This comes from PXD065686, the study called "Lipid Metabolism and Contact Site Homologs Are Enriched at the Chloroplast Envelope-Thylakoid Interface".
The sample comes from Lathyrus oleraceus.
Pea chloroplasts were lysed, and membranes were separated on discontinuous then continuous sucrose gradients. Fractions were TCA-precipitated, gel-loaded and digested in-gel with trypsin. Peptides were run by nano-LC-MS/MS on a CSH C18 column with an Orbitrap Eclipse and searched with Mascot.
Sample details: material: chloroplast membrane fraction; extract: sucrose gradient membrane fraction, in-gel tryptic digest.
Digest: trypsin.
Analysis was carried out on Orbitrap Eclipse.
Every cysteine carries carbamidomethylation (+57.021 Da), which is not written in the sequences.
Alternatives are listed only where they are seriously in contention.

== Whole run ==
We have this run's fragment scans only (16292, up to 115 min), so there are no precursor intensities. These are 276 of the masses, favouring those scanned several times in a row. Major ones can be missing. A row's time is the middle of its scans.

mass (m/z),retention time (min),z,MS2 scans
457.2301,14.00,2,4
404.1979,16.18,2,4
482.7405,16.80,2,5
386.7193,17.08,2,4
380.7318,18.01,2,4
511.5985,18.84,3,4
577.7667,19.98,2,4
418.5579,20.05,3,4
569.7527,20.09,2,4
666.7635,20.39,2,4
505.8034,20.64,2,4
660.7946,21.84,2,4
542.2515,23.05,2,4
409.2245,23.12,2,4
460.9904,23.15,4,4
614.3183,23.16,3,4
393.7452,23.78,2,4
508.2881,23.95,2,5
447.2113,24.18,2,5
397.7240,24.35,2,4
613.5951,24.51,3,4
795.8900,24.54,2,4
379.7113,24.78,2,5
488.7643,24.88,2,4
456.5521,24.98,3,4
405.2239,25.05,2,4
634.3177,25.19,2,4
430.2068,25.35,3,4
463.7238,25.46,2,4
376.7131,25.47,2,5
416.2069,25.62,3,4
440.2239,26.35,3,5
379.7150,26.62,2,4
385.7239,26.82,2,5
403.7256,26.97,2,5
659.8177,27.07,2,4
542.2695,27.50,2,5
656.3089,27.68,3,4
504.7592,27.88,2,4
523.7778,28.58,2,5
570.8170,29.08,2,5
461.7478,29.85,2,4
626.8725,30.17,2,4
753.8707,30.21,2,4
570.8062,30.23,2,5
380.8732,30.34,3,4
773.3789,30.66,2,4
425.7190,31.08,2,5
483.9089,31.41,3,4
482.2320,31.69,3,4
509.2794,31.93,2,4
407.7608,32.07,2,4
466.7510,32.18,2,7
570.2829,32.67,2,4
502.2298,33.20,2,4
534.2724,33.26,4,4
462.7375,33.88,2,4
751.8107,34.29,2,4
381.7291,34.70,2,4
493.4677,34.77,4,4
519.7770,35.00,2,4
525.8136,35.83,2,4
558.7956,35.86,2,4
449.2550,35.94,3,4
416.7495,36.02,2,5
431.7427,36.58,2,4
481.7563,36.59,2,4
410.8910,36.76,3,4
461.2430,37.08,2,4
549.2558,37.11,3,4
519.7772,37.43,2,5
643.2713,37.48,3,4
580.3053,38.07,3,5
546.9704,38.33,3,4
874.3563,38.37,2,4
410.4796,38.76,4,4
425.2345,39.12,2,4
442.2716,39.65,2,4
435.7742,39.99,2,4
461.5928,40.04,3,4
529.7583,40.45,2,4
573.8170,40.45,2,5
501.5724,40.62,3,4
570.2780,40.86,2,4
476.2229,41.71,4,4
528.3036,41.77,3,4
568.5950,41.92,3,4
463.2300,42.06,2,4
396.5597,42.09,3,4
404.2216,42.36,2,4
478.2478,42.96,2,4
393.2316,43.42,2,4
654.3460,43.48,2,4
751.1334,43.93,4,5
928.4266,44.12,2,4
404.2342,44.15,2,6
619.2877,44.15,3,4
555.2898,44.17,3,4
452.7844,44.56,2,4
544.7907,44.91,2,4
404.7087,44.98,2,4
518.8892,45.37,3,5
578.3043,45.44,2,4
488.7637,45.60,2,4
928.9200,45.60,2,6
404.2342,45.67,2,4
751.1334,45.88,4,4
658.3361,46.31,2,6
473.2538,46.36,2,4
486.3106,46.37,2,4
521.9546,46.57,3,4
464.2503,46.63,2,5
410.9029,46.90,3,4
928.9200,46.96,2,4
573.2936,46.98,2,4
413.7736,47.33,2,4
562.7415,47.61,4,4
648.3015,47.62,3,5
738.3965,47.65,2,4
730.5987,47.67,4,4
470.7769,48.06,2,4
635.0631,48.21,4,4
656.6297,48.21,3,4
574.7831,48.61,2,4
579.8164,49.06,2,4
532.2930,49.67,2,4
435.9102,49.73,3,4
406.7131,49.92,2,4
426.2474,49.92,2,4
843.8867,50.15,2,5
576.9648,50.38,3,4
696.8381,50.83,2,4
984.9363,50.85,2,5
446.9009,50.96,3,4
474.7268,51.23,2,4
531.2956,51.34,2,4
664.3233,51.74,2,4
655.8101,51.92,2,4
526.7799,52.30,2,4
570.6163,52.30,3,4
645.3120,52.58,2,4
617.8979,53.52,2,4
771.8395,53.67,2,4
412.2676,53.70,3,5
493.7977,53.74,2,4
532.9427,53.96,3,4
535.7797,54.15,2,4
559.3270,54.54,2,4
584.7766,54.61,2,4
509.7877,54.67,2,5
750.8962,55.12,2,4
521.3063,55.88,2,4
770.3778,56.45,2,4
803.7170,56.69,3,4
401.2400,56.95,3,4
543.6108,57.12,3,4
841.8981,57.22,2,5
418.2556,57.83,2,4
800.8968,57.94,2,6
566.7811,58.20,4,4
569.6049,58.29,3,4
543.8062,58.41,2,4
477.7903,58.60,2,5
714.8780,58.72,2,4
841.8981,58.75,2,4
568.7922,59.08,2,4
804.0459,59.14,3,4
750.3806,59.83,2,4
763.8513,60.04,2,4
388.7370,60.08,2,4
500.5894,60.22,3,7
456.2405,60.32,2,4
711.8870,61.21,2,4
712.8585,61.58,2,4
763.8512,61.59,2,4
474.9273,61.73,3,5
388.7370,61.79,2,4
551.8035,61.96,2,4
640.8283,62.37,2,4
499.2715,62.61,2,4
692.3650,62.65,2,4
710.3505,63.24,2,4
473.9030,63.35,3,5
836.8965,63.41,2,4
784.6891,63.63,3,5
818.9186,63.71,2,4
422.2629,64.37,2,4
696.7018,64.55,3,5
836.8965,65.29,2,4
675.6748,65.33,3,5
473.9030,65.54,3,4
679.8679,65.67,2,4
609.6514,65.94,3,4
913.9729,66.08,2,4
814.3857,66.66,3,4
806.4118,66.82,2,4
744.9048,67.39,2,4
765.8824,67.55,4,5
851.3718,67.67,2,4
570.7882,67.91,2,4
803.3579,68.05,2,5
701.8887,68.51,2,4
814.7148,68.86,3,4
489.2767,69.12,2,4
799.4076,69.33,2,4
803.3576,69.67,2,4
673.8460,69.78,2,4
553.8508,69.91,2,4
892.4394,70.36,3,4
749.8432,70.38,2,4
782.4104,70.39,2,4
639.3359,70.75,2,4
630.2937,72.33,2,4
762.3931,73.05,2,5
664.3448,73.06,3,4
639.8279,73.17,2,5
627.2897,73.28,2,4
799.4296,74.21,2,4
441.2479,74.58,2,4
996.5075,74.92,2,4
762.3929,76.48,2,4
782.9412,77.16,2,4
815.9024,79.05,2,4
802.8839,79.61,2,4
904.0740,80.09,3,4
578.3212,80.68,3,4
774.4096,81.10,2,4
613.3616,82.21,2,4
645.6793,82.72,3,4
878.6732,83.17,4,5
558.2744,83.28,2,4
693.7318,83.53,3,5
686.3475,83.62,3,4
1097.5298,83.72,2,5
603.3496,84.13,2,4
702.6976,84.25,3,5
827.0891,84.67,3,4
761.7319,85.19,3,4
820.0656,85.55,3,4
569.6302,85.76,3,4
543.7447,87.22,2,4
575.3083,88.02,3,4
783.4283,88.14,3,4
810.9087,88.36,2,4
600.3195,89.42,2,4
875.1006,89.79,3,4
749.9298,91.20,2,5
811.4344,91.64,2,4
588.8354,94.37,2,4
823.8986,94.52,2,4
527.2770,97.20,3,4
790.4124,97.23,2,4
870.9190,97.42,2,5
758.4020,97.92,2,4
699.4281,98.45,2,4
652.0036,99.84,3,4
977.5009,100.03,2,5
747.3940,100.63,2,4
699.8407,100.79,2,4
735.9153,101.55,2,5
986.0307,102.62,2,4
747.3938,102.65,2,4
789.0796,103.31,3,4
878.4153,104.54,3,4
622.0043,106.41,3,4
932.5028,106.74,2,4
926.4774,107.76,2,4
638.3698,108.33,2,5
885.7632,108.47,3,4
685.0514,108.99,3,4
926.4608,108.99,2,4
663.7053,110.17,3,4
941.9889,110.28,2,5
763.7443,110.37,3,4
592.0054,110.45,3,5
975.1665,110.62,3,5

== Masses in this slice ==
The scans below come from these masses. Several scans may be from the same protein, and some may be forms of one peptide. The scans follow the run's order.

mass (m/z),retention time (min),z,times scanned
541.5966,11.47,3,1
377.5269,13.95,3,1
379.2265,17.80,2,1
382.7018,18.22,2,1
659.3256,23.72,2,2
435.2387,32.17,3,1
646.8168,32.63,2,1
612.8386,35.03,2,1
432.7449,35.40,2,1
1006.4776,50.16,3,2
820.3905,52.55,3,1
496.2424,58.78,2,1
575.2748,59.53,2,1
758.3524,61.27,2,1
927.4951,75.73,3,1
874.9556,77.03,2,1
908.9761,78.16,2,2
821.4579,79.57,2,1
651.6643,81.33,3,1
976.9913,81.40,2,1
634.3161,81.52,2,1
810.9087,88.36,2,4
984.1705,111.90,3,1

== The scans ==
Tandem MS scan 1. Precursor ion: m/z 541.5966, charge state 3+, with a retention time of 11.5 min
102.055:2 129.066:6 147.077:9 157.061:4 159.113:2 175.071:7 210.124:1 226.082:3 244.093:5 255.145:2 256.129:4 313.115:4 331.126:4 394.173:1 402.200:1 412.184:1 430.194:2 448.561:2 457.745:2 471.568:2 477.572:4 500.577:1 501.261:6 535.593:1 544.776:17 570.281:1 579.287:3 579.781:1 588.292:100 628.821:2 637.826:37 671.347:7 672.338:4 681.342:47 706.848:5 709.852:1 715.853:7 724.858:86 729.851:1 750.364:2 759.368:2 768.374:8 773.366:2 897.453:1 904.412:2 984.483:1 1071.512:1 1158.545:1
Best match: SSSSVSSSSRPSSQPR
Reliability: almost certain, 99%
From: MPBQ/MBSQ family SAM-binding methyltransferase profile domain-containing protein (KIW84_061622, A0A9D4W4Q2)
Assigned peaks: a2 (147.077); b2-H2O (157.061); b2 (175.071); b3-H2O (244.093); y2-NH3 (255.145); b4-H2O (331.126); b5-H2O (430.194); y8++ (457.745); y9++ (501.261); precursor-H2O+++ (535.593); y10++ (544.776); y11-H2O++ (579.287); y11-NH3++ (579.781); y11++ (588.292); y12-H2O++ (628.821); y12++ (637.826); y6 (671.347); y13-H2O++ (672.338); y13++ (681.342); y14-H2O++ (715.853); y14++ (724.858); y15-H2O++ (759.368); y15++ (768.374); y8-NH3 (897.453); y9-NH3 (984.483); y10-NH3 (1071.512); y11-NH3 (1158.545)

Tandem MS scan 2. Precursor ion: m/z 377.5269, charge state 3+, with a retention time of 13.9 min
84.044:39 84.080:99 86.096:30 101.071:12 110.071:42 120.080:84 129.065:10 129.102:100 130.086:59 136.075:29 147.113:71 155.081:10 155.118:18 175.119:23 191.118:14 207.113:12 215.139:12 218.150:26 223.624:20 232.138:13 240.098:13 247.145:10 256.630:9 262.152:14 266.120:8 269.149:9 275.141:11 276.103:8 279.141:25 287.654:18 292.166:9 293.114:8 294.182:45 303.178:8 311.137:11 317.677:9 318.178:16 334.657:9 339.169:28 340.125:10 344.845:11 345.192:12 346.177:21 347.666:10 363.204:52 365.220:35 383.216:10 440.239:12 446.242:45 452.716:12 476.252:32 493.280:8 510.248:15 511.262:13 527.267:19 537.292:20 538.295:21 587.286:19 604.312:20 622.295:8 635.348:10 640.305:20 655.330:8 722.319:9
Best match: KYAM(ox)QQAFK
Reliability: almost certain, 99%
From: Protein TIC 40, chloroplastic (TIC40, Q8GT66)
Assigned peaks: immonium Q-NH3 (84.044); immonium K-NH3 (84.080); immonium Q (101.071); immonium F (120.080); y1-H2O (129.102); y1-NH3 (130.086); immonium Y (136.075); y1 (147.113); y4++ (247.145); b2-NH3 (275.141); b2 (292.166); y2 (294.182); b5-NH3++ (311.137); b3-H2O (345.192); b3-NH3 (346.177); b3 (363.204); y3 (365.220); b4-CH4SO (446.242); y4-NH3 (476.252); y4 (493.280); b4 (510.248); y5-NH3 (604.312)

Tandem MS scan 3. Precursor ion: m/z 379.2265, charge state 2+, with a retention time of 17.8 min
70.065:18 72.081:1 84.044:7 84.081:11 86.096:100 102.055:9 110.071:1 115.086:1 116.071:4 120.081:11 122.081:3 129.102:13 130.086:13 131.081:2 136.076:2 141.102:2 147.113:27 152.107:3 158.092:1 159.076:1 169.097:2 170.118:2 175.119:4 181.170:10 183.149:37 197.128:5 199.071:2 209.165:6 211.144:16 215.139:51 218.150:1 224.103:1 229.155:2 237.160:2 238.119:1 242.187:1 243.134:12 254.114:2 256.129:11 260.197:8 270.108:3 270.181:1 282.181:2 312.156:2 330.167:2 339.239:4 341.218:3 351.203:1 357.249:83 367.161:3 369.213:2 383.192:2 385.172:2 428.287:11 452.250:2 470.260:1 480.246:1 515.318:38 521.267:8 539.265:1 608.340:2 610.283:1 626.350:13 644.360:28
Best match: LESAPIK
Reliability: almost certain, 99%
From: Uncharacterized protein (KIW84_050580, A0A9D4WIW2)
Assigned peaks: immonium P (70.065); immonium E-H2O (84.044); immonium K-NH3 (84.081); immonium L/I (86.096); immonium E (102.055); y1-H2O (129.102); y1-NH3 (130.086); internal SA-CO (131.081); internal AP-CO (141.102); y1 (147.113); internal SA (159.076); internal AP (169.097); internal PI-CO (183.149); internal PI (211.144); a2 (215.139); internal SAP-H2O (238.119); y2-H2O (242.187); b2 (243.134); internal SAP (256.129); y2 (260.197); internal API (282.181); b3-H2O (312.156); b3 (330.167); y3-H2O (339.239); y3 (357.249); internal SAPI (369.213); b4-H2O (383.192); internal ESAP (385.172); y4 (428.287); b5-H2O (480.246); y5 (515.318); y6-H2O (626.350); y6 (644.360)

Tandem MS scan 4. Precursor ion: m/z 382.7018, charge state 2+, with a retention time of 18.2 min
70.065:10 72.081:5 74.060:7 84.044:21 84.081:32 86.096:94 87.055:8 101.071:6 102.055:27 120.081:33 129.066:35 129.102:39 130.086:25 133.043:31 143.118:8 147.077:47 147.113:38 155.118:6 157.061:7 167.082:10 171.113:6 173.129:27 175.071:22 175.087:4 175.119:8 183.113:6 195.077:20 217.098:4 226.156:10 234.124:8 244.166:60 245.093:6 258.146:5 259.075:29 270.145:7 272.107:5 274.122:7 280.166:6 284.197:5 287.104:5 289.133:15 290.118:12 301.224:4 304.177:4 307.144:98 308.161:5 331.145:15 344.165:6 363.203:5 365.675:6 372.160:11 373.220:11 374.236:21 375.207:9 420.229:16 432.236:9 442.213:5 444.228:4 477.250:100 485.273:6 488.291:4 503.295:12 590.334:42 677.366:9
Best match: SSLGLCK
Reliability: highly likely, 95%
From: Uncharacterized protein (KIW84_011662, A0A9D5BFJ3)
Assigned peaks: immonium K-NH3 (84.081); immonium L/I (86.096); y1-H2O (129.102); y1-NH3 (130.086); immonium C(cam) (133.043); internal LG-CO (143.118); a2 (147.077); y1 (147.113); b2-H2O (157.061); internal LG (171.113); b2 (175.071); internal SLG (258.146); b3-H2O (270.145); internal LC (274.122); internal LGL (284.197); y2-H2O (289.133); y2-NH3 (290.118); y2 (307.144); internal GLC (331.145); y3 (420.229); internal LGLC (444.228); y4 (477.250); y5 (590.334); y6 (677.366)

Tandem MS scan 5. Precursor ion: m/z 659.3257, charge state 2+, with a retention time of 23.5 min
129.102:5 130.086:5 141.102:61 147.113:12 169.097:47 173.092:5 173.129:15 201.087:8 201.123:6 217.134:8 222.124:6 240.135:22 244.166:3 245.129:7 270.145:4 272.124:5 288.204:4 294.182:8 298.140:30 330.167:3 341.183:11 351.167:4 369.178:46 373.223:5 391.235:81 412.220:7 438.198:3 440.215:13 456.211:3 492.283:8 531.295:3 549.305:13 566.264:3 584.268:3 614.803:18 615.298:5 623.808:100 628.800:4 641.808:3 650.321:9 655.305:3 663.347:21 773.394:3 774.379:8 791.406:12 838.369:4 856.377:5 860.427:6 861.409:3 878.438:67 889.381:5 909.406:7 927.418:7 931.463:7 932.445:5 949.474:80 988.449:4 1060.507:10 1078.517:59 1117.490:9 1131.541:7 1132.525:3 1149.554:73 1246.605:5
Best match: APAEASQNGTPFK
Reliability: almost certain, 99%
From: Protein TIC 40, chloroplastic (TIC40, Q8GT66)
Assigned peaks: y1-H2O (129.102); y1-NH3 (130.086); a2 (141.102); y1 (147.113); b2 (169.097); internal AE-CO (173.092); internal AE (201.087); internal PF-CO (217.134); b3-H2O (222.124); b3 (240.135); internal PF (245.129); internal AEA (272.124); y2 (294.182); internal PAE (298.140); a4 (341.183); b4-H2O (351.167); b4 (369.178); y3-H2O (373.223); y3 (391.235); a5 (412.220); b5 (440.215); internal PAEAS (456.211); y4 (492.283); y5-H2O (531.295); y5 (549.305); internal PAEASQ (584.268); y12-H2O++ (614.803); y12-NH3++ (615.298); y12++ (623.808); precursor-H2O++ (650.321); b7 (655.305); y6 (663.347); y7-H2O (773.394); y7-NH3 (774.379); y7 (791.406); y8-H2O (860.427); y8-NH3 (861.409); y8 (878.438); b10-H2O (909.406); b10 (927.418); y9-H2O (931.463); y9-NH3 (932.445); y9 (949.474); y10-H2O (1060.507); y10 (1078.517); y11-H2O (1131.541); y11-NH3 (1132.525); y11 (1149.554); y12 (1246.605)

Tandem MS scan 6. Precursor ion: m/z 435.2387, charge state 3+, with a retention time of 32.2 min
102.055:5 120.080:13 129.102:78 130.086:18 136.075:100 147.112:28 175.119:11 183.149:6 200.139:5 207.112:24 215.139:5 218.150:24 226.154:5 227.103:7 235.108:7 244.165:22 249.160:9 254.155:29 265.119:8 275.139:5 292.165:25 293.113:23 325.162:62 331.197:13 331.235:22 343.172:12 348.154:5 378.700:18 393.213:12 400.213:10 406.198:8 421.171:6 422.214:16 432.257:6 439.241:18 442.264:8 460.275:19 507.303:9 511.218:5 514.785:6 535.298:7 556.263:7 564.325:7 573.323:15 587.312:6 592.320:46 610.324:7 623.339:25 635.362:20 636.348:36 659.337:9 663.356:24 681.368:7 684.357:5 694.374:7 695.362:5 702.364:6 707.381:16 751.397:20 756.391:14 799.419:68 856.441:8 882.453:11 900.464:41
Best match: EGRPIGAYELAK
Reliability: almost certain, 99%
From: Imidazole glycerol phosphate synthase hisHF (KIW84_054929, A0A9D4WXC4)
Assigned peaks: a1 (102.055); y1-H2O (129.102); y1-NH3 (130.086); immonium Y (136.075); y1 (147.112); y2-H2O (200.139); internal AY-CO (207.112); y2 (218.150); internal AY (235.108); internal YE-CO (265.119); internal YE (293.113); b3-H2O (325.162); y3 (331.235); b3 (343.172); internal YEL (406.198); internal GAYE (421.171); b4-H2O (422.214); y4-H2O (442.264); y4 (460.275); b5-H2O (535.298); b6-H2O (592.320); b6 (610.324); y5 (623.339); b7-H2O (663.356); b7 (681.368); y6 (694.374); y7 (751.397)

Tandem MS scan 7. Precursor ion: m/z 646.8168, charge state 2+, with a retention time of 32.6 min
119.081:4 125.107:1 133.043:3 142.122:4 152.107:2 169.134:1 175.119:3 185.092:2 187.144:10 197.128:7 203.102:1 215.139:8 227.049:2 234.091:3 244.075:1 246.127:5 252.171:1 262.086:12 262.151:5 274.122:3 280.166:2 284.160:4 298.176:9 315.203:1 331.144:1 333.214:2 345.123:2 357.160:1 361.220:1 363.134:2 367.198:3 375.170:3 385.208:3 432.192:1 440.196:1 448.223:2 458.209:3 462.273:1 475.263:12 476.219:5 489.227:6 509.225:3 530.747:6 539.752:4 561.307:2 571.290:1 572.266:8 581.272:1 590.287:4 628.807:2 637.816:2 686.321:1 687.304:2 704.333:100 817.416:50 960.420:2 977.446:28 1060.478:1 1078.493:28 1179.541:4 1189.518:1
Best match: LTTCLGGDNVSR
Reliability: almost certain, 99%
From: DUF7781 domain-containing protein (KIW84_040646, A0A9D5AQ22)
Assigned peaks: immonium C(cam) (133.043); y1 (175.119); internal TT-H2O (185.092); a2 (187.144); b2-H2O (197.128); internal TT (203.102); b2 (215.139); internal TC-CO (234.091); internal TC-H2O (244.075); internal CL-CO (246.127); internal TC (262.086); y2 (262.151); internal CL (274.122); b3-H2O (298.176); internal CLG (331.144); internal TTC-H2O (345.123); internal TCL-H2O (357.160); y3 (361.220); internal TTC (363.134); internal TCL (375.170); internal TCLG (432.192); a4 (448.223); b4-H2O (458.209); y4 (475.263); b4 (476.219); y9++ (489.227); y10-H2O++ (530.747); y10++ (539.752); b5-H2O (571.290); y11-H2O++ (581.272); y5 (590.287); precursor-H2O++ (637.816); y7-H2O (686.321); y7-NH3 (687.304); y7 (704.333); y8 (817.416); y9-NH3 (960.420); y9 (977.446); y10-H2O (1060.478); y10 (1078.493); y11 (1179.541)

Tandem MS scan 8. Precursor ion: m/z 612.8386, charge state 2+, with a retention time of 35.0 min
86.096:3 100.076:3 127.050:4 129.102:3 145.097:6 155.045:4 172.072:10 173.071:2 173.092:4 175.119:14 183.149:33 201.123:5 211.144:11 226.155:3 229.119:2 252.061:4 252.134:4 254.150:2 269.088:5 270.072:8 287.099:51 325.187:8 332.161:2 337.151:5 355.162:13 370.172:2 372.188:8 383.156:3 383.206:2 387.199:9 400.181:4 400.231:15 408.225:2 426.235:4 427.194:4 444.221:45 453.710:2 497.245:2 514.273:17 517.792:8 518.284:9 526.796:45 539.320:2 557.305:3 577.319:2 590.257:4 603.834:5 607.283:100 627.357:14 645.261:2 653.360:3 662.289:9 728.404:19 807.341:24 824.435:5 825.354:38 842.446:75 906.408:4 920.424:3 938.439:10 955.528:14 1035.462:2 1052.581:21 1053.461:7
Best match: ATPINTLNPQR
Reliability: almost certain, 99%
From: Protein root UVB sensitive 2 (KIW84_032055, A0A9D5B1Q2)
Assigned peaks: immonium L/I (86.096); a2 (145.097); b2 (173.092); y1 (175.119); b3-H2O (252.134); internal PIN (325.187); y3-NH3 (383.206); y3 (400.231); internal TPIN (426.235); y4-NH3 (497.245); y4 (514.273); y9-H2O++ (517.792); y9-NH3++ (518.284); y9++ (526.796); internal PINTL (539.320); y10++ (577.319); precursor-H2O++ (603.834); y5 (627.357); internal PINTLN (653.360); y6 (728.404); y7-H2O (824.435); y7 (842.446); y8 (955.528); y9 (1052.581)

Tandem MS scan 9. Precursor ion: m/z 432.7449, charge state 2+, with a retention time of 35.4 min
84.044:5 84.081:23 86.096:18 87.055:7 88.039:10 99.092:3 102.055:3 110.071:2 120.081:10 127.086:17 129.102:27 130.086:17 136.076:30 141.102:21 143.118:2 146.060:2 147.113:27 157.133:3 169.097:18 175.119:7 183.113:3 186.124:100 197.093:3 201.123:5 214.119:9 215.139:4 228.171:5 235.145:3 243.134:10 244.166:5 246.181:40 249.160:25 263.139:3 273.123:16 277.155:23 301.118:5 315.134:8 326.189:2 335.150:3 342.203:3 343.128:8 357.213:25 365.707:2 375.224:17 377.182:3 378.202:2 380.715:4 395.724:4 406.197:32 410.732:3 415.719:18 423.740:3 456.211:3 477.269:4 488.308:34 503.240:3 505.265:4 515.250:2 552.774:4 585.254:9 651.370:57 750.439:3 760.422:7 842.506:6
Best match: NVYLEVK
Reliability: almost certain, 99%
From: ATP synthase 24 kDa subunit, mitochondrial (KIW84_071369, A0A9D4VI41)
Assigned peaks: immonium E-H2O (84.044); immonium K-NH3 (84.081); immonium L/I (86.096); a1 (87.055); immonium E (102.055); y1-H2O (129.102); y1-NH3 (130.086); immonium Y (136.076); y1 (147.113); a2 (186.124); b2-NH3 (197.093); b2 (214.119); internal LE-CO (215.139); y2-H2O (228.171); internal VY-CO (235.145); internal LE (243.134); y2 (246.181); internal YL-CO (249.160); internal VY (263.139); internal YL (277.155); y5++ (326.189); internal LEV (342.203); y3-H2O (357.213); y3 (375.224); b3 (377.182); internal YLE (406.197); precursor-H2O++ (423.740); y4 (488.308); internal VYLE (505.265); y5 (651.370); y6 (750.439)

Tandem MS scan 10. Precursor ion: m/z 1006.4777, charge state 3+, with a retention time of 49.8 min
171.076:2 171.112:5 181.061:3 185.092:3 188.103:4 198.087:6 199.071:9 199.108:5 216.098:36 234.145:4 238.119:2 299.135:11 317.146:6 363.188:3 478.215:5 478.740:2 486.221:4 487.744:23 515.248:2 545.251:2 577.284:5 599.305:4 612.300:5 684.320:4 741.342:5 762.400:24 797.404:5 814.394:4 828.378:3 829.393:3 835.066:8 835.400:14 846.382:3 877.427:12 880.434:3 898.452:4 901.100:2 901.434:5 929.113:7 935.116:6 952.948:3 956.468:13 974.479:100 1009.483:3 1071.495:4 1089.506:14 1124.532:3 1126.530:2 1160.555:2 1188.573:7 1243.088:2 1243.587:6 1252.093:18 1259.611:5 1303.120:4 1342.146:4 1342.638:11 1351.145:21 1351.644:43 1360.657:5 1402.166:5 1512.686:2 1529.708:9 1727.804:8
Best match: no peptide assigned

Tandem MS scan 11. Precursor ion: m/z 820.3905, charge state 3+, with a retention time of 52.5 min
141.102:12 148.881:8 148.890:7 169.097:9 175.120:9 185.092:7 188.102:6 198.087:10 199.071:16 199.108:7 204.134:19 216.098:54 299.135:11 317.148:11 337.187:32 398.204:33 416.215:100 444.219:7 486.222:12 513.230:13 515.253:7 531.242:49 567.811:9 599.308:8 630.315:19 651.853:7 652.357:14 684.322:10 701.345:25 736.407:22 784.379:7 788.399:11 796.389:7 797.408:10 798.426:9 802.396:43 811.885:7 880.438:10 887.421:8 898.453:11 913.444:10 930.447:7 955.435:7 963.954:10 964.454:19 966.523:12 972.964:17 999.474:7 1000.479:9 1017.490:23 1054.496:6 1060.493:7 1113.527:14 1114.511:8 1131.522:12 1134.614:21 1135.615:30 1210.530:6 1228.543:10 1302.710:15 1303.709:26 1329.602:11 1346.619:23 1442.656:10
Best match: NTTPTPSATEITNNSQTAVDPN(deam)GK
Reliability: almost certain, 98%
From: Sec-independent protein translocase protein TATB, chloroplastic (TATB, Q94G16)
Assigned peaks: internal PS (185.092); a2 (188.102); b2-H2O (198.087); b2-NH3 (199.071); internal TP (199.108); y2 (204.134); b2 (216.098); b3-H2O (299.135); b3 (317.148); y4-H2O (398.204); y4 (416.215); internal PSATE (486.222); y5-H2O (513.230); b5 (515.253); y5 (531.242); internal PSATEI (599.308); y6 (630.315); y7-NH3 (684.322); y7 (701.345); y8-H2O (784.379); y8 (802.396); y9-NH3 (913.444); y9 (930.447); y19-H2O++ (963.954); y19-NH3++ (964.454); y19++ (972.964); y10-H2O (999.474); y10 (1017.490); b11 (1113.527); y11-NH3 (1114.511); y11 (1131.522); y12-NH3 (1228.543); y13-NH3 (1329.602); y13 (1346.619); b14 (1442.656)

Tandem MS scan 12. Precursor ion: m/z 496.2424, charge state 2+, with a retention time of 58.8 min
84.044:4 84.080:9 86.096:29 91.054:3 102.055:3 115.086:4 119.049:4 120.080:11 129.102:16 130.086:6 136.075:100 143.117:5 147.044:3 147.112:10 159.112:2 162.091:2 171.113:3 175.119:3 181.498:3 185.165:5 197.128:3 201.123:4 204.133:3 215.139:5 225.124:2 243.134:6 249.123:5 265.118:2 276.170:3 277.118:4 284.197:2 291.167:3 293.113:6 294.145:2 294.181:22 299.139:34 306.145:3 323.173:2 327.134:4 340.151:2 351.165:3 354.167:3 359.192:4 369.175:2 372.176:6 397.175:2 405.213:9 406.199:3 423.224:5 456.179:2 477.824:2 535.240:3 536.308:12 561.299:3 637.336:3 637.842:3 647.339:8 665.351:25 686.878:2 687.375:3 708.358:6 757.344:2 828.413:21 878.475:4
Best match: YYELEFK
Reliability: almost certain, 99%
From: PsbP domain-containing protein 7 (KIW84_064069, A0A9D4WB77)
Assigned peaks: immonium E-H2O (84.044); immonium K-NH3 (84.080); immonium L/I (86.096); immonium E (102.055); immonium F (120.080); y1-H2O (129.102); y1-NH3 (130.086); immonium Y (136.075); y1 (147.112); internal EL-CO (215.139); internal EL-H2O (225.124); internal EL (243.134); internal EF-CO (249.123); internal YE-CO (265.118); y2-H2O (276.170); internal EF (277.118); internal YE (293.113); y2 (294.181); a2 (299.139); b2 (327.134); internal ELE-H2O (354.167); internal ELE (372.176); y3-H2O (405.213); y3-NH3 (406.199); y3 (423.224); b3 (456.179); internal YELE (535.240); y4 (536.308); y5-H2O (647.339); y5 (665.351); y6 (828.413)

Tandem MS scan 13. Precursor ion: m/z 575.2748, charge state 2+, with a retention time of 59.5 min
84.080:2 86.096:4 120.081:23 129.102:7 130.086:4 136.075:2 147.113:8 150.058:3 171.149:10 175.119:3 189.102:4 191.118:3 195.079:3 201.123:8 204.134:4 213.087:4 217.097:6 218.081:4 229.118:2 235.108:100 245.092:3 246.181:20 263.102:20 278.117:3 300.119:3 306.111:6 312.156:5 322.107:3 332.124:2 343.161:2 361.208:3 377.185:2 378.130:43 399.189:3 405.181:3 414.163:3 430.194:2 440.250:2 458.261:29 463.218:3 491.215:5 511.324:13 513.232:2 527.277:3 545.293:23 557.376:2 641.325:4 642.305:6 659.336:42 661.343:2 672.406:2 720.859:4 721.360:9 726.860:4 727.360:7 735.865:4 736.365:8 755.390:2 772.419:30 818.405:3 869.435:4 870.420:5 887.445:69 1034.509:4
Best match: N(deam)FDLNSPDVK
Reliability: almost certain, 99%
From: Protein TIC 40, chloroplastic (TIC40, Q8GT66)
Assigned peaks: immonium K-NH3 (84.080); immonium L/I (86.096); immonium F (120.081); y1-H2O (129.102); y1-NH3 (130.086); y1 (147.113); internal DL-CO (201.123); internal PD (213.087); internal DL (229.118); a2 (235.108); b2-H2O (245.092); y2 (246.181); b2 (263.102); internal SPD (300.119); internal PDV (312.156); internal DLN (343.161); y3 (361.208); b3 (378.130); internal SPDV (399.189); internal NSPD (414.163); internal DLNS (430.194); y4-H2O (440.250); y4 (458.261); a4 (463.218); b4 (491.215); y5-H2O (527.277); y5 (545.293); y6-H2O (641.325); y6-NH3 (642.305); y6 (659.336); y7-NH3 (755.390); y7 (772.419); y8-H2O (869.435); y8-NH3 (870.420); y8 (887.445); y9 (1034.509)

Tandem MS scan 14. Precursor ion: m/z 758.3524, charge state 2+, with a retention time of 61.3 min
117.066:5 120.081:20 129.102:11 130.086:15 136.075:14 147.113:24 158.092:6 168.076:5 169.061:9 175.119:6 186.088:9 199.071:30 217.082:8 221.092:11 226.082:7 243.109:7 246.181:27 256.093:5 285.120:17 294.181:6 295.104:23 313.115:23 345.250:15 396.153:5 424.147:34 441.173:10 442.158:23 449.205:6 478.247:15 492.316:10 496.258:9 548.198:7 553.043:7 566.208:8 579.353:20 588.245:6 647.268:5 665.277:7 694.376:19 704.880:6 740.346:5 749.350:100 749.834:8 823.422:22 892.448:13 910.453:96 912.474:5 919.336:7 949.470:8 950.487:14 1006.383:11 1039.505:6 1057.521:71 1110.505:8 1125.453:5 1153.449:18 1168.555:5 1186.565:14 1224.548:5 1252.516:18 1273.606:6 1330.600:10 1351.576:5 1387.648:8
Best match: QGGSEFSEDSFVVK
Reliability: almost certain, 99%
From: Beta-galactosidase (KIW84_030866, A0A9D4XTJ1)
Assigned peaks: immonium F (120.081); y1-H2O (129.102); y1-NH3 (130.086); y1 (147.113); a2 (158.092); b2-H2O (168.076); b2-NH3 (169.061); b2 (186.088); internal SE-H2O (199.071); internal SE (217.082); b3-NH3 (226.082); b3 (243.109); y2 (246.181); b4-NH3 (313.115); y3 (345.250); b5-H2O (441.173); b5-NH3 (442.158); internal DSFV (449.205); y4 (492.316); y5 (579.353); b6-H2O (588.245); y6 (694.376); precursor-H2O++ (749.350); precursor-NH3++ (749.834); y7 (823.422); y8-H2O (892.448); y8 (910.453); b9-H2O (919.336); b10-H2O (1006.383); y9-H2O (1039.505); y9 (1057.521); b11-H2O (1153.449); y10-H2O (1168.555); y10 (1186.565); b12-H2O (1252.516); y11 (1273.606); b13-H2O (1351.576); y13 (1387.648)

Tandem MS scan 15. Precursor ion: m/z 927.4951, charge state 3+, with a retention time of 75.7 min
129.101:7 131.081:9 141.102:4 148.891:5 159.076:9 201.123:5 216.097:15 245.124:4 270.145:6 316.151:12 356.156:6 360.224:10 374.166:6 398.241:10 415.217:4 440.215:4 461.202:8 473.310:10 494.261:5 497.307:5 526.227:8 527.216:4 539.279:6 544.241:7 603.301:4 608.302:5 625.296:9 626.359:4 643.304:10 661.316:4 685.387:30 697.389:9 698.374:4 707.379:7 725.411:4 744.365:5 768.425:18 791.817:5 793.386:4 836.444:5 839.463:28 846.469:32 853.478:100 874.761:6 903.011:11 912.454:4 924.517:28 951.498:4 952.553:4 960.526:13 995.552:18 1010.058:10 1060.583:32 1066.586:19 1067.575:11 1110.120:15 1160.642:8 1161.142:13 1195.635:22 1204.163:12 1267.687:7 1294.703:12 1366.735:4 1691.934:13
Best match: SASQSTVTVDIPATKVEAAAPAPDINVK
Reliability: almost certain, 99%
From: Protein TIC 40, chloroplastic (TIC40, Q8GT66)
Assigned peaks: y1-H2O (129.101); a2 (131.081); b2 (159.076); internal TV (201.123); internal SQ (216.097); internal PAT (270.145); internal TVD (316.151); b4-H2O (356.156); y3 (360.224); b4 (374.166); internal PATK (398.241); internal VTVD (415.217); internal PDIN (440.215); b5 (461.202); y4 (473.310); internal PAPDI (494.261); internal PATKV (497.307); internal PDINV (539.279); b6-H2O (544.241); internal PAPDIN (608.302); b7-H2O (643.304); b7 (661.316); y6 (685.387); y8-NH3 (836.444); y17++ (846.469); y8 (853.478); y18++ (903.011); y9 (924.517); y19++ (960.526); y10 (995.552); y20++ (1010.058); y21++ (1060.583); y11 (1066.586); y22++ (1110.120); y23++ (1160.642); y23++ isotope (1161.142); y12 (1195.635); y24++ (1204.163); y13 (1294.703); y17 (1691.934)

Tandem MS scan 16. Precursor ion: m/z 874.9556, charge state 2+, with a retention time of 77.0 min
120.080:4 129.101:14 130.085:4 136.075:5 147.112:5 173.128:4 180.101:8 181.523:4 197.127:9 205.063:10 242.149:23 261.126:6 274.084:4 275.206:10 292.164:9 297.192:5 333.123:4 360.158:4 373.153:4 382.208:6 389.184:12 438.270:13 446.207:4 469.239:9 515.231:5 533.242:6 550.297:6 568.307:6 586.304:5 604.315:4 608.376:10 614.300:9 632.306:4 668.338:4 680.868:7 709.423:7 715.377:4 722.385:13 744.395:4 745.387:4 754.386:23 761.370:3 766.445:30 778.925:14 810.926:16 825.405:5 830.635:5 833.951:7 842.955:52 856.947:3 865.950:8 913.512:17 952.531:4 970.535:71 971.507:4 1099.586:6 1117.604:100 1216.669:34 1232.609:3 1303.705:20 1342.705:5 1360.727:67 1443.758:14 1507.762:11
Best match: GALM(ox)GSVFGFGTGLYKK
Reliability: almost certain, 99%
From: Uncharacterized protein (KIW84_020287, A0A9D4Y4L1)
Assigned peaks: immonium F (120.080); y1-H2O (129.101); y1-NH3 (130.085); immonium Y (136.075); y1 (147.112); internal M(ox)G (205.063); b3 (242.149); internal LM(ox) (261.126); y2 (275.206); internal YK (292.164); b5-CH4SO (382.208); b4 (389.184); y3 (438.270); b5 (446.207); b6-CH4SO (469.239); b6-H2O (515.231); b6 (533.242); y10-H2O++ (550.297); b7-CH4SO (568.307); a7 (604.315); y5 (608.376); b7-H2O (614.300); b7 (632.306); y13++ (680.868); y6 (709.423); b8-CH4SO (715.377); y14-CH4SO++ (722.385); y14++ (754.386); b8-H2O (761.370); y7 (766.445); y15-CH4SO++ (778.925); y15++ (810.926); precursor-CH4SO++ (842.955); precursor-H2O++ (865.950); y8 (913.512); y9-H2O (952.531); y9 (970.535); y10-H2O (1099.586); y10 (1117.604); y11 (1216.669); y12 (1303.705); y13-H2O (1342.705); y13 (1360.727); y14-CH4SO (1443.758); y14 (1507.762)

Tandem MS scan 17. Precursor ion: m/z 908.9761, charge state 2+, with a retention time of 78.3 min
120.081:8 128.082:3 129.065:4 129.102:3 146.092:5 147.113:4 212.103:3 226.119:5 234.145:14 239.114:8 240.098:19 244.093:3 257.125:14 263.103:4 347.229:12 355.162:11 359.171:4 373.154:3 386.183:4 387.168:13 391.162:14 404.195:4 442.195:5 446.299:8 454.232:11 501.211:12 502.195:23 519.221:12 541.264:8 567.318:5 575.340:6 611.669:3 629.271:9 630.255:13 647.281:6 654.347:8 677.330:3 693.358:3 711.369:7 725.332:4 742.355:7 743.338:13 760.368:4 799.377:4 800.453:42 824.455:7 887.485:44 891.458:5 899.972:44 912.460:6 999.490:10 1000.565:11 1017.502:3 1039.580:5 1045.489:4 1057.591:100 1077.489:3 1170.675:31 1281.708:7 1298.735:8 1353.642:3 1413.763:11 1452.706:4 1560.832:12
Best match: QQFDQIGLSPQEVISK
Reliability: almost certain, 99%
From: Protein TIC 40, chloroplastic (TIC40, Q8GT66)
Assigned peaks: immonium F (120.081); y1-H2O (129.102); y1 (147.113); internal PQ (226.119); y2 (234.145); b2-H2O (239.114); b2-NH3 (240.098); internal DQ (244.093); b2 (257.125); internal FD (263.103); y3 (347.229); internal PQE (355.162); b3-H2O (386.183); b3-NH3 (387.168); internal QFD (391.162); b3 (404.195); internal SPQE (442.195); y4 (446.299); internal PQEV (454.232); b4-H2O (501.211); b4-NH3 (502.195); b4 (519.221); internal PQEVI (567.318); y5 (575.340); b5-H2O (629.271); b5-NH3 (630.255); b5 (647.281); internal PQEVIS (654.347); b6-H2O (742.355); b6-NH3 (743.338); b6 (760.368); b7-H2O (799.377); y7 (800.453); y8 (887.485); precursor-H2O++ (899.972); b8-H2O (912.460); b9-H2O (999.490); y9 (1000.565); b9 (1017.502); y10-H2O (1039.580); y10 (1057.591); y11 (1170.675); y12-NH3 (1281.708); y12 (1298.735); b12-H2O (1353.642); y13 (1413.763); b13-H2O (1452.706); y14 (1560.832)

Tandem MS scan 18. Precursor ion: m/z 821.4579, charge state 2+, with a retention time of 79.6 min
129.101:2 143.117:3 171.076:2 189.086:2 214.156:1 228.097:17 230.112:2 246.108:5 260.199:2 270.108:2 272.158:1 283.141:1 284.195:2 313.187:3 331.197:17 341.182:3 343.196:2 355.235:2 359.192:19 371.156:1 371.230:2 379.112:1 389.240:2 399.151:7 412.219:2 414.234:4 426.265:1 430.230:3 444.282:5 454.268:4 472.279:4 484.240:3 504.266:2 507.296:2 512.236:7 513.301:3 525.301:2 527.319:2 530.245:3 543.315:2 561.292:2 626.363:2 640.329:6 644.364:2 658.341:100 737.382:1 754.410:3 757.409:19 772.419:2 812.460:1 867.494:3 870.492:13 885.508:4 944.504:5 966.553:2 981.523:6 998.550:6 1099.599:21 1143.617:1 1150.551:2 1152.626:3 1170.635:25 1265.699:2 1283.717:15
Best match: STGIIATQLVPGDELK
Reliability: almost certain, 99%
From: DNA gyrase subunit A, chloroplastic/mitochondrial (KIW84_061240, A0A9D4W3W8)
Assigned peaks: y1-H2O (129.101); b2-H2O (171.076); b2 (189.086); b3-H2O (228.097); internal TQ (230.112); b3 (246.108); y2 (260.199); internal PGD (270.108); internal TGI (272.158); internal GII (284.195); a4 (331.197); b4-H2O (341.182); internal TQL (343.196); internal GIIA (355.235); b4 (359.192); y3-H2O (371.230); y3 (389.240); internal PGDE (399.151); internal IATQ (414.234); a5 (444.282); b5-H2O (454.268); b5 (472.279); y4 (504.266); internal PGDEL (512.236); b6-H2O (525.301); b6 (543.315); y5 (561.292); y6-H2O (640.329); b7 (644.364); y6 (658.341); b8-H2O (754.410); y7 (757.409); b8 (772.419); b9-H2O (867.494); y8 (870.492); b9 (885.508); b10-H2O (966.553); y9-NH3 (981.523); y9 (998.550); y10 (1099.599); y11-H2O (1152.626); y11 (1170.635); y12-H2O (1265.699); y12 (1283.717)

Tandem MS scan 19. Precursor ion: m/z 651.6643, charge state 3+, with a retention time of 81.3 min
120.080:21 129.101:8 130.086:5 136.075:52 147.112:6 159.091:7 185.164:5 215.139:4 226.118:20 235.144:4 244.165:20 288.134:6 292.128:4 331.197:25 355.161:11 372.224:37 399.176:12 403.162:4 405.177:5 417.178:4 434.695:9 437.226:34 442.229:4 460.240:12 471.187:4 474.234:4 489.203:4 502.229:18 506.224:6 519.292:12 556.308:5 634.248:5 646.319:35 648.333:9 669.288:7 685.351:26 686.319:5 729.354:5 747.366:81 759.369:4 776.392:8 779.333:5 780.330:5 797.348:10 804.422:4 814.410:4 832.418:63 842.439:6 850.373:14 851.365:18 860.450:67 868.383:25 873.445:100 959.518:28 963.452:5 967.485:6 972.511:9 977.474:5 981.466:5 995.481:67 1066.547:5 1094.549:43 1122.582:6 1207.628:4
Best match: QFETYQALVPQEFPQK
Reliability: almost certain, 99%
From: Chloroplast lumen common family protein (KIW84_052083, A0A9D4WP59)
Assigned peaks: immonium F (120.080); y1-H2O (129.101); y1-NH3 (130.086); immonium Y (136.075); y1 (147.112); internal PQE (355.161); y3 (372.224); b3 (405.177); y7++ (437.226); internal PQEF (502.229); b4 (506.224); y4 (519.292); y5 (648.333); b5 (669.288); y6-NH3 (759.369); y6 (776.392); b6-H2O (779.333); b6 (797.348); b7-H2O (850.373); b7 (868.383); y7 (873.445); b8-H2O (963.452); y8 (972.511); b8 (981.466)
Probably mixed in: KAQVEEFYVITWESPK, charge 3, m/z 652.00; its peaks: y2 (244.165); y3 (331.197); y4 (460.240); b5 (556.308); y5 (646.319); b6 (685.351); y6 (747.366); b7 (832.418); y7 (860.450); y8 (959.518); b8 (995.481); b9 (1094.549); y9 (1122.582); b10 (1207.628)

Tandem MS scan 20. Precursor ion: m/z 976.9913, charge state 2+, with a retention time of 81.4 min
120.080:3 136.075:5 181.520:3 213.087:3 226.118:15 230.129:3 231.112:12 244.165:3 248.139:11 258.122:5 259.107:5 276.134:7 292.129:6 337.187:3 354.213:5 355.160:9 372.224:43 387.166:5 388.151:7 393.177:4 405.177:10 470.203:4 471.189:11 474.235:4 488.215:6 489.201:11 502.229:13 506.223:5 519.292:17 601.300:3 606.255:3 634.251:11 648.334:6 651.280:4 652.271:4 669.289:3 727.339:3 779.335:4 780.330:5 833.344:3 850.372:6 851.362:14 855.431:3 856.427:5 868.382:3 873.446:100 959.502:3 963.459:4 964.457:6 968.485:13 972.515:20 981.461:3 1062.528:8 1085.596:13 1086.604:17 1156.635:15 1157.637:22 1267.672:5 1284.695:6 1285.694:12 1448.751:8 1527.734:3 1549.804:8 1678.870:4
Same neutral mass as scan 19, at another charge and at about the same time. Recurring here: scan 19's b5, b7, b8, y3, y4, y5, y7 and y8.
Best match: QFETYQALVPQEFPQK
Reliability: almost certain, 99%
From: Chloroplast lumen common family protein (KIW84_052083, A0A9D4WP59)
Assigned peaks: immonium F (120.080); immonium Y (136.075); internal PQ (226.118); a2 (248.139); b2-H2O (258.122); b2-NH3 (259.107); b2 (276.134); internal YQ (292.129); y3-H2O (354.213); internal PQE (355.160); y3 (372.224); b3-H2O (387.166); b3-NH3 (388.151); internal TYQ (393.177); b3 (405.177); b4-H2O (488.215); b4-NH3 (489.201); internal PQEF (502.229); b4 (506.223); y4 (519.292); y5 (648.334); b5-H2O (651.280); b5 (669.289); internal PQEFPQ (727.339); b6-H2O (779.335); b7-H2O (850.372); b7-NH3 (851.362); y7-H2O (855.431); y7-NH3 (856.427); b7 (868.382); y7 (873.446); b8-H2O (963.459); precursor-NH3++ (968.485); y8 (972.515); b8 (981.461); b9-H2O (1062.528); y9 (1085.596); y9 isotope (1086.604); y10 (1156.635); y11-NH3 (1267.672); y11 (1284.695)

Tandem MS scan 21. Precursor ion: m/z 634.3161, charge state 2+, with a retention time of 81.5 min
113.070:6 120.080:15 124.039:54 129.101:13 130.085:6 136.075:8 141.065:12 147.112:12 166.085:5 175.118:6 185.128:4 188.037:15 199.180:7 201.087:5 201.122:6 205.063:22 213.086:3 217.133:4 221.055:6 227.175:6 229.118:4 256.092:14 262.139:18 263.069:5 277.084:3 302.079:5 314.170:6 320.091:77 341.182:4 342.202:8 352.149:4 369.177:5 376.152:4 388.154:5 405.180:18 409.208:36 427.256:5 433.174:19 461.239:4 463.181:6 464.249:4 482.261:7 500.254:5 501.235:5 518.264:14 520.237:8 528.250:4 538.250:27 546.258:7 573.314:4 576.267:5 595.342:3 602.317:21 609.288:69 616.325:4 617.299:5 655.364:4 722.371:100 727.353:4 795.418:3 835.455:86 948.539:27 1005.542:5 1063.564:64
Best match: GM(ox)DLLLAEFDK
Reliability: almost certain, 99%
From: ATP synthase 24 kDa subunit, mitochondrial (KIW84_071369, A0A9D4VI41)
Assigned peaks: immonium F (120.080); y1-H2O (129.101); y1-NH3 (130.085); b2-CH4SO (141.065); y1 (147.112); internal LA (185.128); internal LL-CO (199.180); internal AE (201.087); internal DL-CO (201.122); b2 (205.063); internal LL (227.175); internal DL (229.118); b3-CH4SO (256.092); y2 (262.139); internal M(ox)D (263.069); b3-H2O (302.079); internal LAE (314.170); b3 (320.091); internal DLL (342.202); b4-CH4SO (369.177); internal M(ox)DL (376.152); a4 (405.180); y3 (409.208); internal LLAE (427.256); b4 (433.174); internal LAEF (461.239); internal AEFD (463.181); b5-CH4SO (482.261); a5 (518.264); y4-H2O (520.237); b5-H2O (528.250); y4 (538.250); b5 (546.258); b6-CH4SO (595.342); precursor-CH4SO++ (602.317); y5 (609.288); y6 (722.371); y7 (835.455); y8 (948.539); y9 (1063.564)

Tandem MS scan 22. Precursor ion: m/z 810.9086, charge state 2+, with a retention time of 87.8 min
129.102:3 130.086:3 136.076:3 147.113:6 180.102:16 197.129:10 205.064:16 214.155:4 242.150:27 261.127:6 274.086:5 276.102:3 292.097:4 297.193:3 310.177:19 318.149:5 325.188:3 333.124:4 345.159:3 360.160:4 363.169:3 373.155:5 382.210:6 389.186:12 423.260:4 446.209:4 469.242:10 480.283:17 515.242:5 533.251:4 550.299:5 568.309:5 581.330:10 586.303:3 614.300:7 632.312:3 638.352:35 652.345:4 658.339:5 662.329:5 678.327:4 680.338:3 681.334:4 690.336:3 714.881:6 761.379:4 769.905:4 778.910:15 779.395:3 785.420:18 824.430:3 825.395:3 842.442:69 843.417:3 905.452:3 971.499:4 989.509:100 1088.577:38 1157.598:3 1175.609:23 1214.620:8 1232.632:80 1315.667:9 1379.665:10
Relative to scan 16, this peptide measures about 128.09 Da lighter. Recurring here: that scan's b3, b4, b5, b7 and y1. Moved by the same mass: scan 16's y3 to 310.177 (y2 here), y5 to 480.283 (y4 here), y6 to 581.330 (y5 here), y7 to 638.352 (y6 here), y8 to 785.420 (y7 here).
Best match: GALM(ox)GSVFGFGTGLYK
Reliability: almost certain, 99%
From: Uncharacterized protein (KIW84_020287, A0A9D4Y4L1)
Assigned peaks: y1-H2O (129.102); y1-NH3 (130.086); immonium Y (136.076); y1 (147.113); internal M(ox)G (205.064); a3 (214.155); b3 (242.150); internal LM(ox) (261.127); internal M(ox)GS-H2O (274.086); internal M(ox)GS (292.097); y2 (310.177); internal LM(ox)G (318.149); b4-CH4SO (325.188); internal GFGT (363.169); b5-CH4SO (382.210); b4 (389.186); y3 (423.260); b5 (446.209); b6-CH4SO (469.242); y4 (480.283); b7-CH4SO (568.309); y5 (581.330); b7-H2O (614.300); b7 (632.312); y6 (638.352); y13-CH4SO++ (658.339); y13-H2O++ (681.334); y13++ (690.336); precursor-CH4SO++ (778.910); y7 (785.420); y8-H2O (824.430); y8 (842.442); y9-H2O (971.499); y9 (989.509); y10 (1088.577); y11-H2O (1157.598); y11 (1175.609); y12-H2O (1214.620); y12 (1232.632); y13-CH4SO (1315.667); y13 (1379.665)

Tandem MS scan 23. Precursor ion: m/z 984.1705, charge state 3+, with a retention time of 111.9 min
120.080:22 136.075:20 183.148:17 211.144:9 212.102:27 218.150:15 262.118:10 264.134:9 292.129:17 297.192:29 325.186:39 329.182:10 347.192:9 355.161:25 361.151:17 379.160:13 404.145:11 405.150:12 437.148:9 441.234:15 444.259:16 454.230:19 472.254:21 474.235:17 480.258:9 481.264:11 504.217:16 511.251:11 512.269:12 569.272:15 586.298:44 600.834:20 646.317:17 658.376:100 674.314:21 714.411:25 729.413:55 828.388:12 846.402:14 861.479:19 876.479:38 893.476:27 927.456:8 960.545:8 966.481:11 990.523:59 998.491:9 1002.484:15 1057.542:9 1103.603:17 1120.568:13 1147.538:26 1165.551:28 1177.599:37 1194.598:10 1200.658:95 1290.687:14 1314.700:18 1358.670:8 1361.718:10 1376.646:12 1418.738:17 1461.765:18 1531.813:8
Best match: QYSLPAGEVGYPGGIFNPLNFAPTLEAK
Reliability: almost certain, 99%
From: Chlorophyll a-b binding protein P4, chloroplastic (lhcA-P4, Q9SQL2)
Assigned peaks: immonium F (120.080); immonium Y (136.075); internal LP-CO (183.148); internal LP (211.144); internal NP (212.102); y2 (218.150); internal FN (262.118); a2 (264.134); b2 (292.129); internal NPL (325.186); y3-H2O (329.182); y3 (347.192); internal PAGE (355.161); b3-H2O (361.151); b3 (379.160); internal PTLE (441.234); internal PAGEV (454.230); internal IFNP (472.254); b4-H2O (474.235); internal PAGEVG (511.251); internal PTLEA (512.269); internal PGGIFN (586.298); y11++ (600.834); y6 (658.376); y7 (729.413); b8-H2O (828.388); b8 (846.402); y8 (876.479); y17++ (893.476); b9-H2O (927.456); y9 (990.523); b10 (1002.484); y10 (1103.603); b11-H2O (1147.538); b11 (1165.551); y11 (1200.658); y12 (1314.700); b14 (1376.646); y13 (1461.765)

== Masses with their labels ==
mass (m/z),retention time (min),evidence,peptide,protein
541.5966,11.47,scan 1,SSSSVSSSSRPSSQPR,MPBQ/MBSQ family SAM-binding methyltransferase profile domain-containing protein (A0A9D4W4Q2)
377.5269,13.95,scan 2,KYAM(ox)QQAFK,TIC40
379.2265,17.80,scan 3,LESAPIK,Uncharacterized protein (A0A9D4WIW2)
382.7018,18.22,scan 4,SSLGLCK,Uncharacterized protein (A0A9D5BFJ3)
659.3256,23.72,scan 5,APAEASQNGTPFK,TIC40
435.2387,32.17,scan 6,EGRPIGAYELAK,Imidazole glycerol phosphate synthase hisHF (A0A9D4WXC4)
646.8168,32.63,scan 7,LTTCLGGDNVSR,DUF7781 domain-containing protein (A0A9D5AQ22)
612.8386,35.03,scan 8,ATPINTLNPQR,Protein root UVB sensitive 2 (A0A9D5B1Q2)
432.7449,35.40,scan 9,NVYLEVK,"ATP synthase 24 kDa subunit, mitochondrial (A0A9D4VI41)"
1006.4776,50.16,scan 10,not assigned,-
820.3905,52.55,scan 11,NTTPTPSATEITNNSQTAVDPN(deam)GK,TATB
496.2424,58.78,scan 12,YYELEFK,PsbP domain-containing protein 7 (A0A9D4WB77)
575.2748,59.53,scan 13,N(deam)FDLNSPDVK,TIC40
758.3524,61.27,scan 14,QGGSEFSEDSFVVK,Beta-galactosidase (A0A9D4XTJ1)
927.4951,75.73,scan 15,SASQSTVTVDIPATKVEAAAPAPDINVK,TIC40
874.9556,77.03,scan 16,GALM(ox)GSVFGFGTGLYKK,Uncharacterized protein (A0A9D4Y4L1)
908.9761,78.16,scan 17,QQFDQIGLSPQEVISK,TIC40
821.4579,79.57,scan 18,STGIIATQLVPGDELK,"DNA gyrase subunit A, chloroplastic/mitochondrial (A0A9D4W3W8)"
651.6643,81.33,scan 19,QFETYQALVPQEFPQK,Chloroplast lumen common family protein (A0A9D4WP59)
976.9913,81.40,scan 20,QFETYQALVPQEFPQK,Chloroplast lumen common family protein (A0A9D4WP59)
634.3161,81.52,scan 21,GM(ox)DLLLAEFDK,"ATP synthase 24 kDa subunit, mitochondrial (A0A9D4VI41)"
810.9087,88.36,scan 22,GALM(ox)GSVFGFGTGLYK,Uncharacterized protein (A0A9D4Y4L1)
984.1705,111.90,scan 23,QYSLPAGEVGYPGGIFNPLNFAPTLEAK,lhcA-P4

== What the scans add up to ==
- Scans 2, 5, 13, 15 and 17: 5 peptides of Protein TIC 40, chloroplastic (TIC40, Q8GT66). These scans cover residues 125-133, 185-212, 257-269 and 354-379 of its 436 residues.
- Scans 9 and 21: 2 peptides of ATP synthase 24 kDa subunit, mitochondrial (KIW84_071369, A0A9D4VI41). These scans cover residues 136-142 and 252-262 of its 328 residues.
- Scans 16 and 22: 2 peptides of Uncharacterized protein (KIW84_020287, A0A9D4Y4L1). These scans cover residues 47-63 of its 202 residues.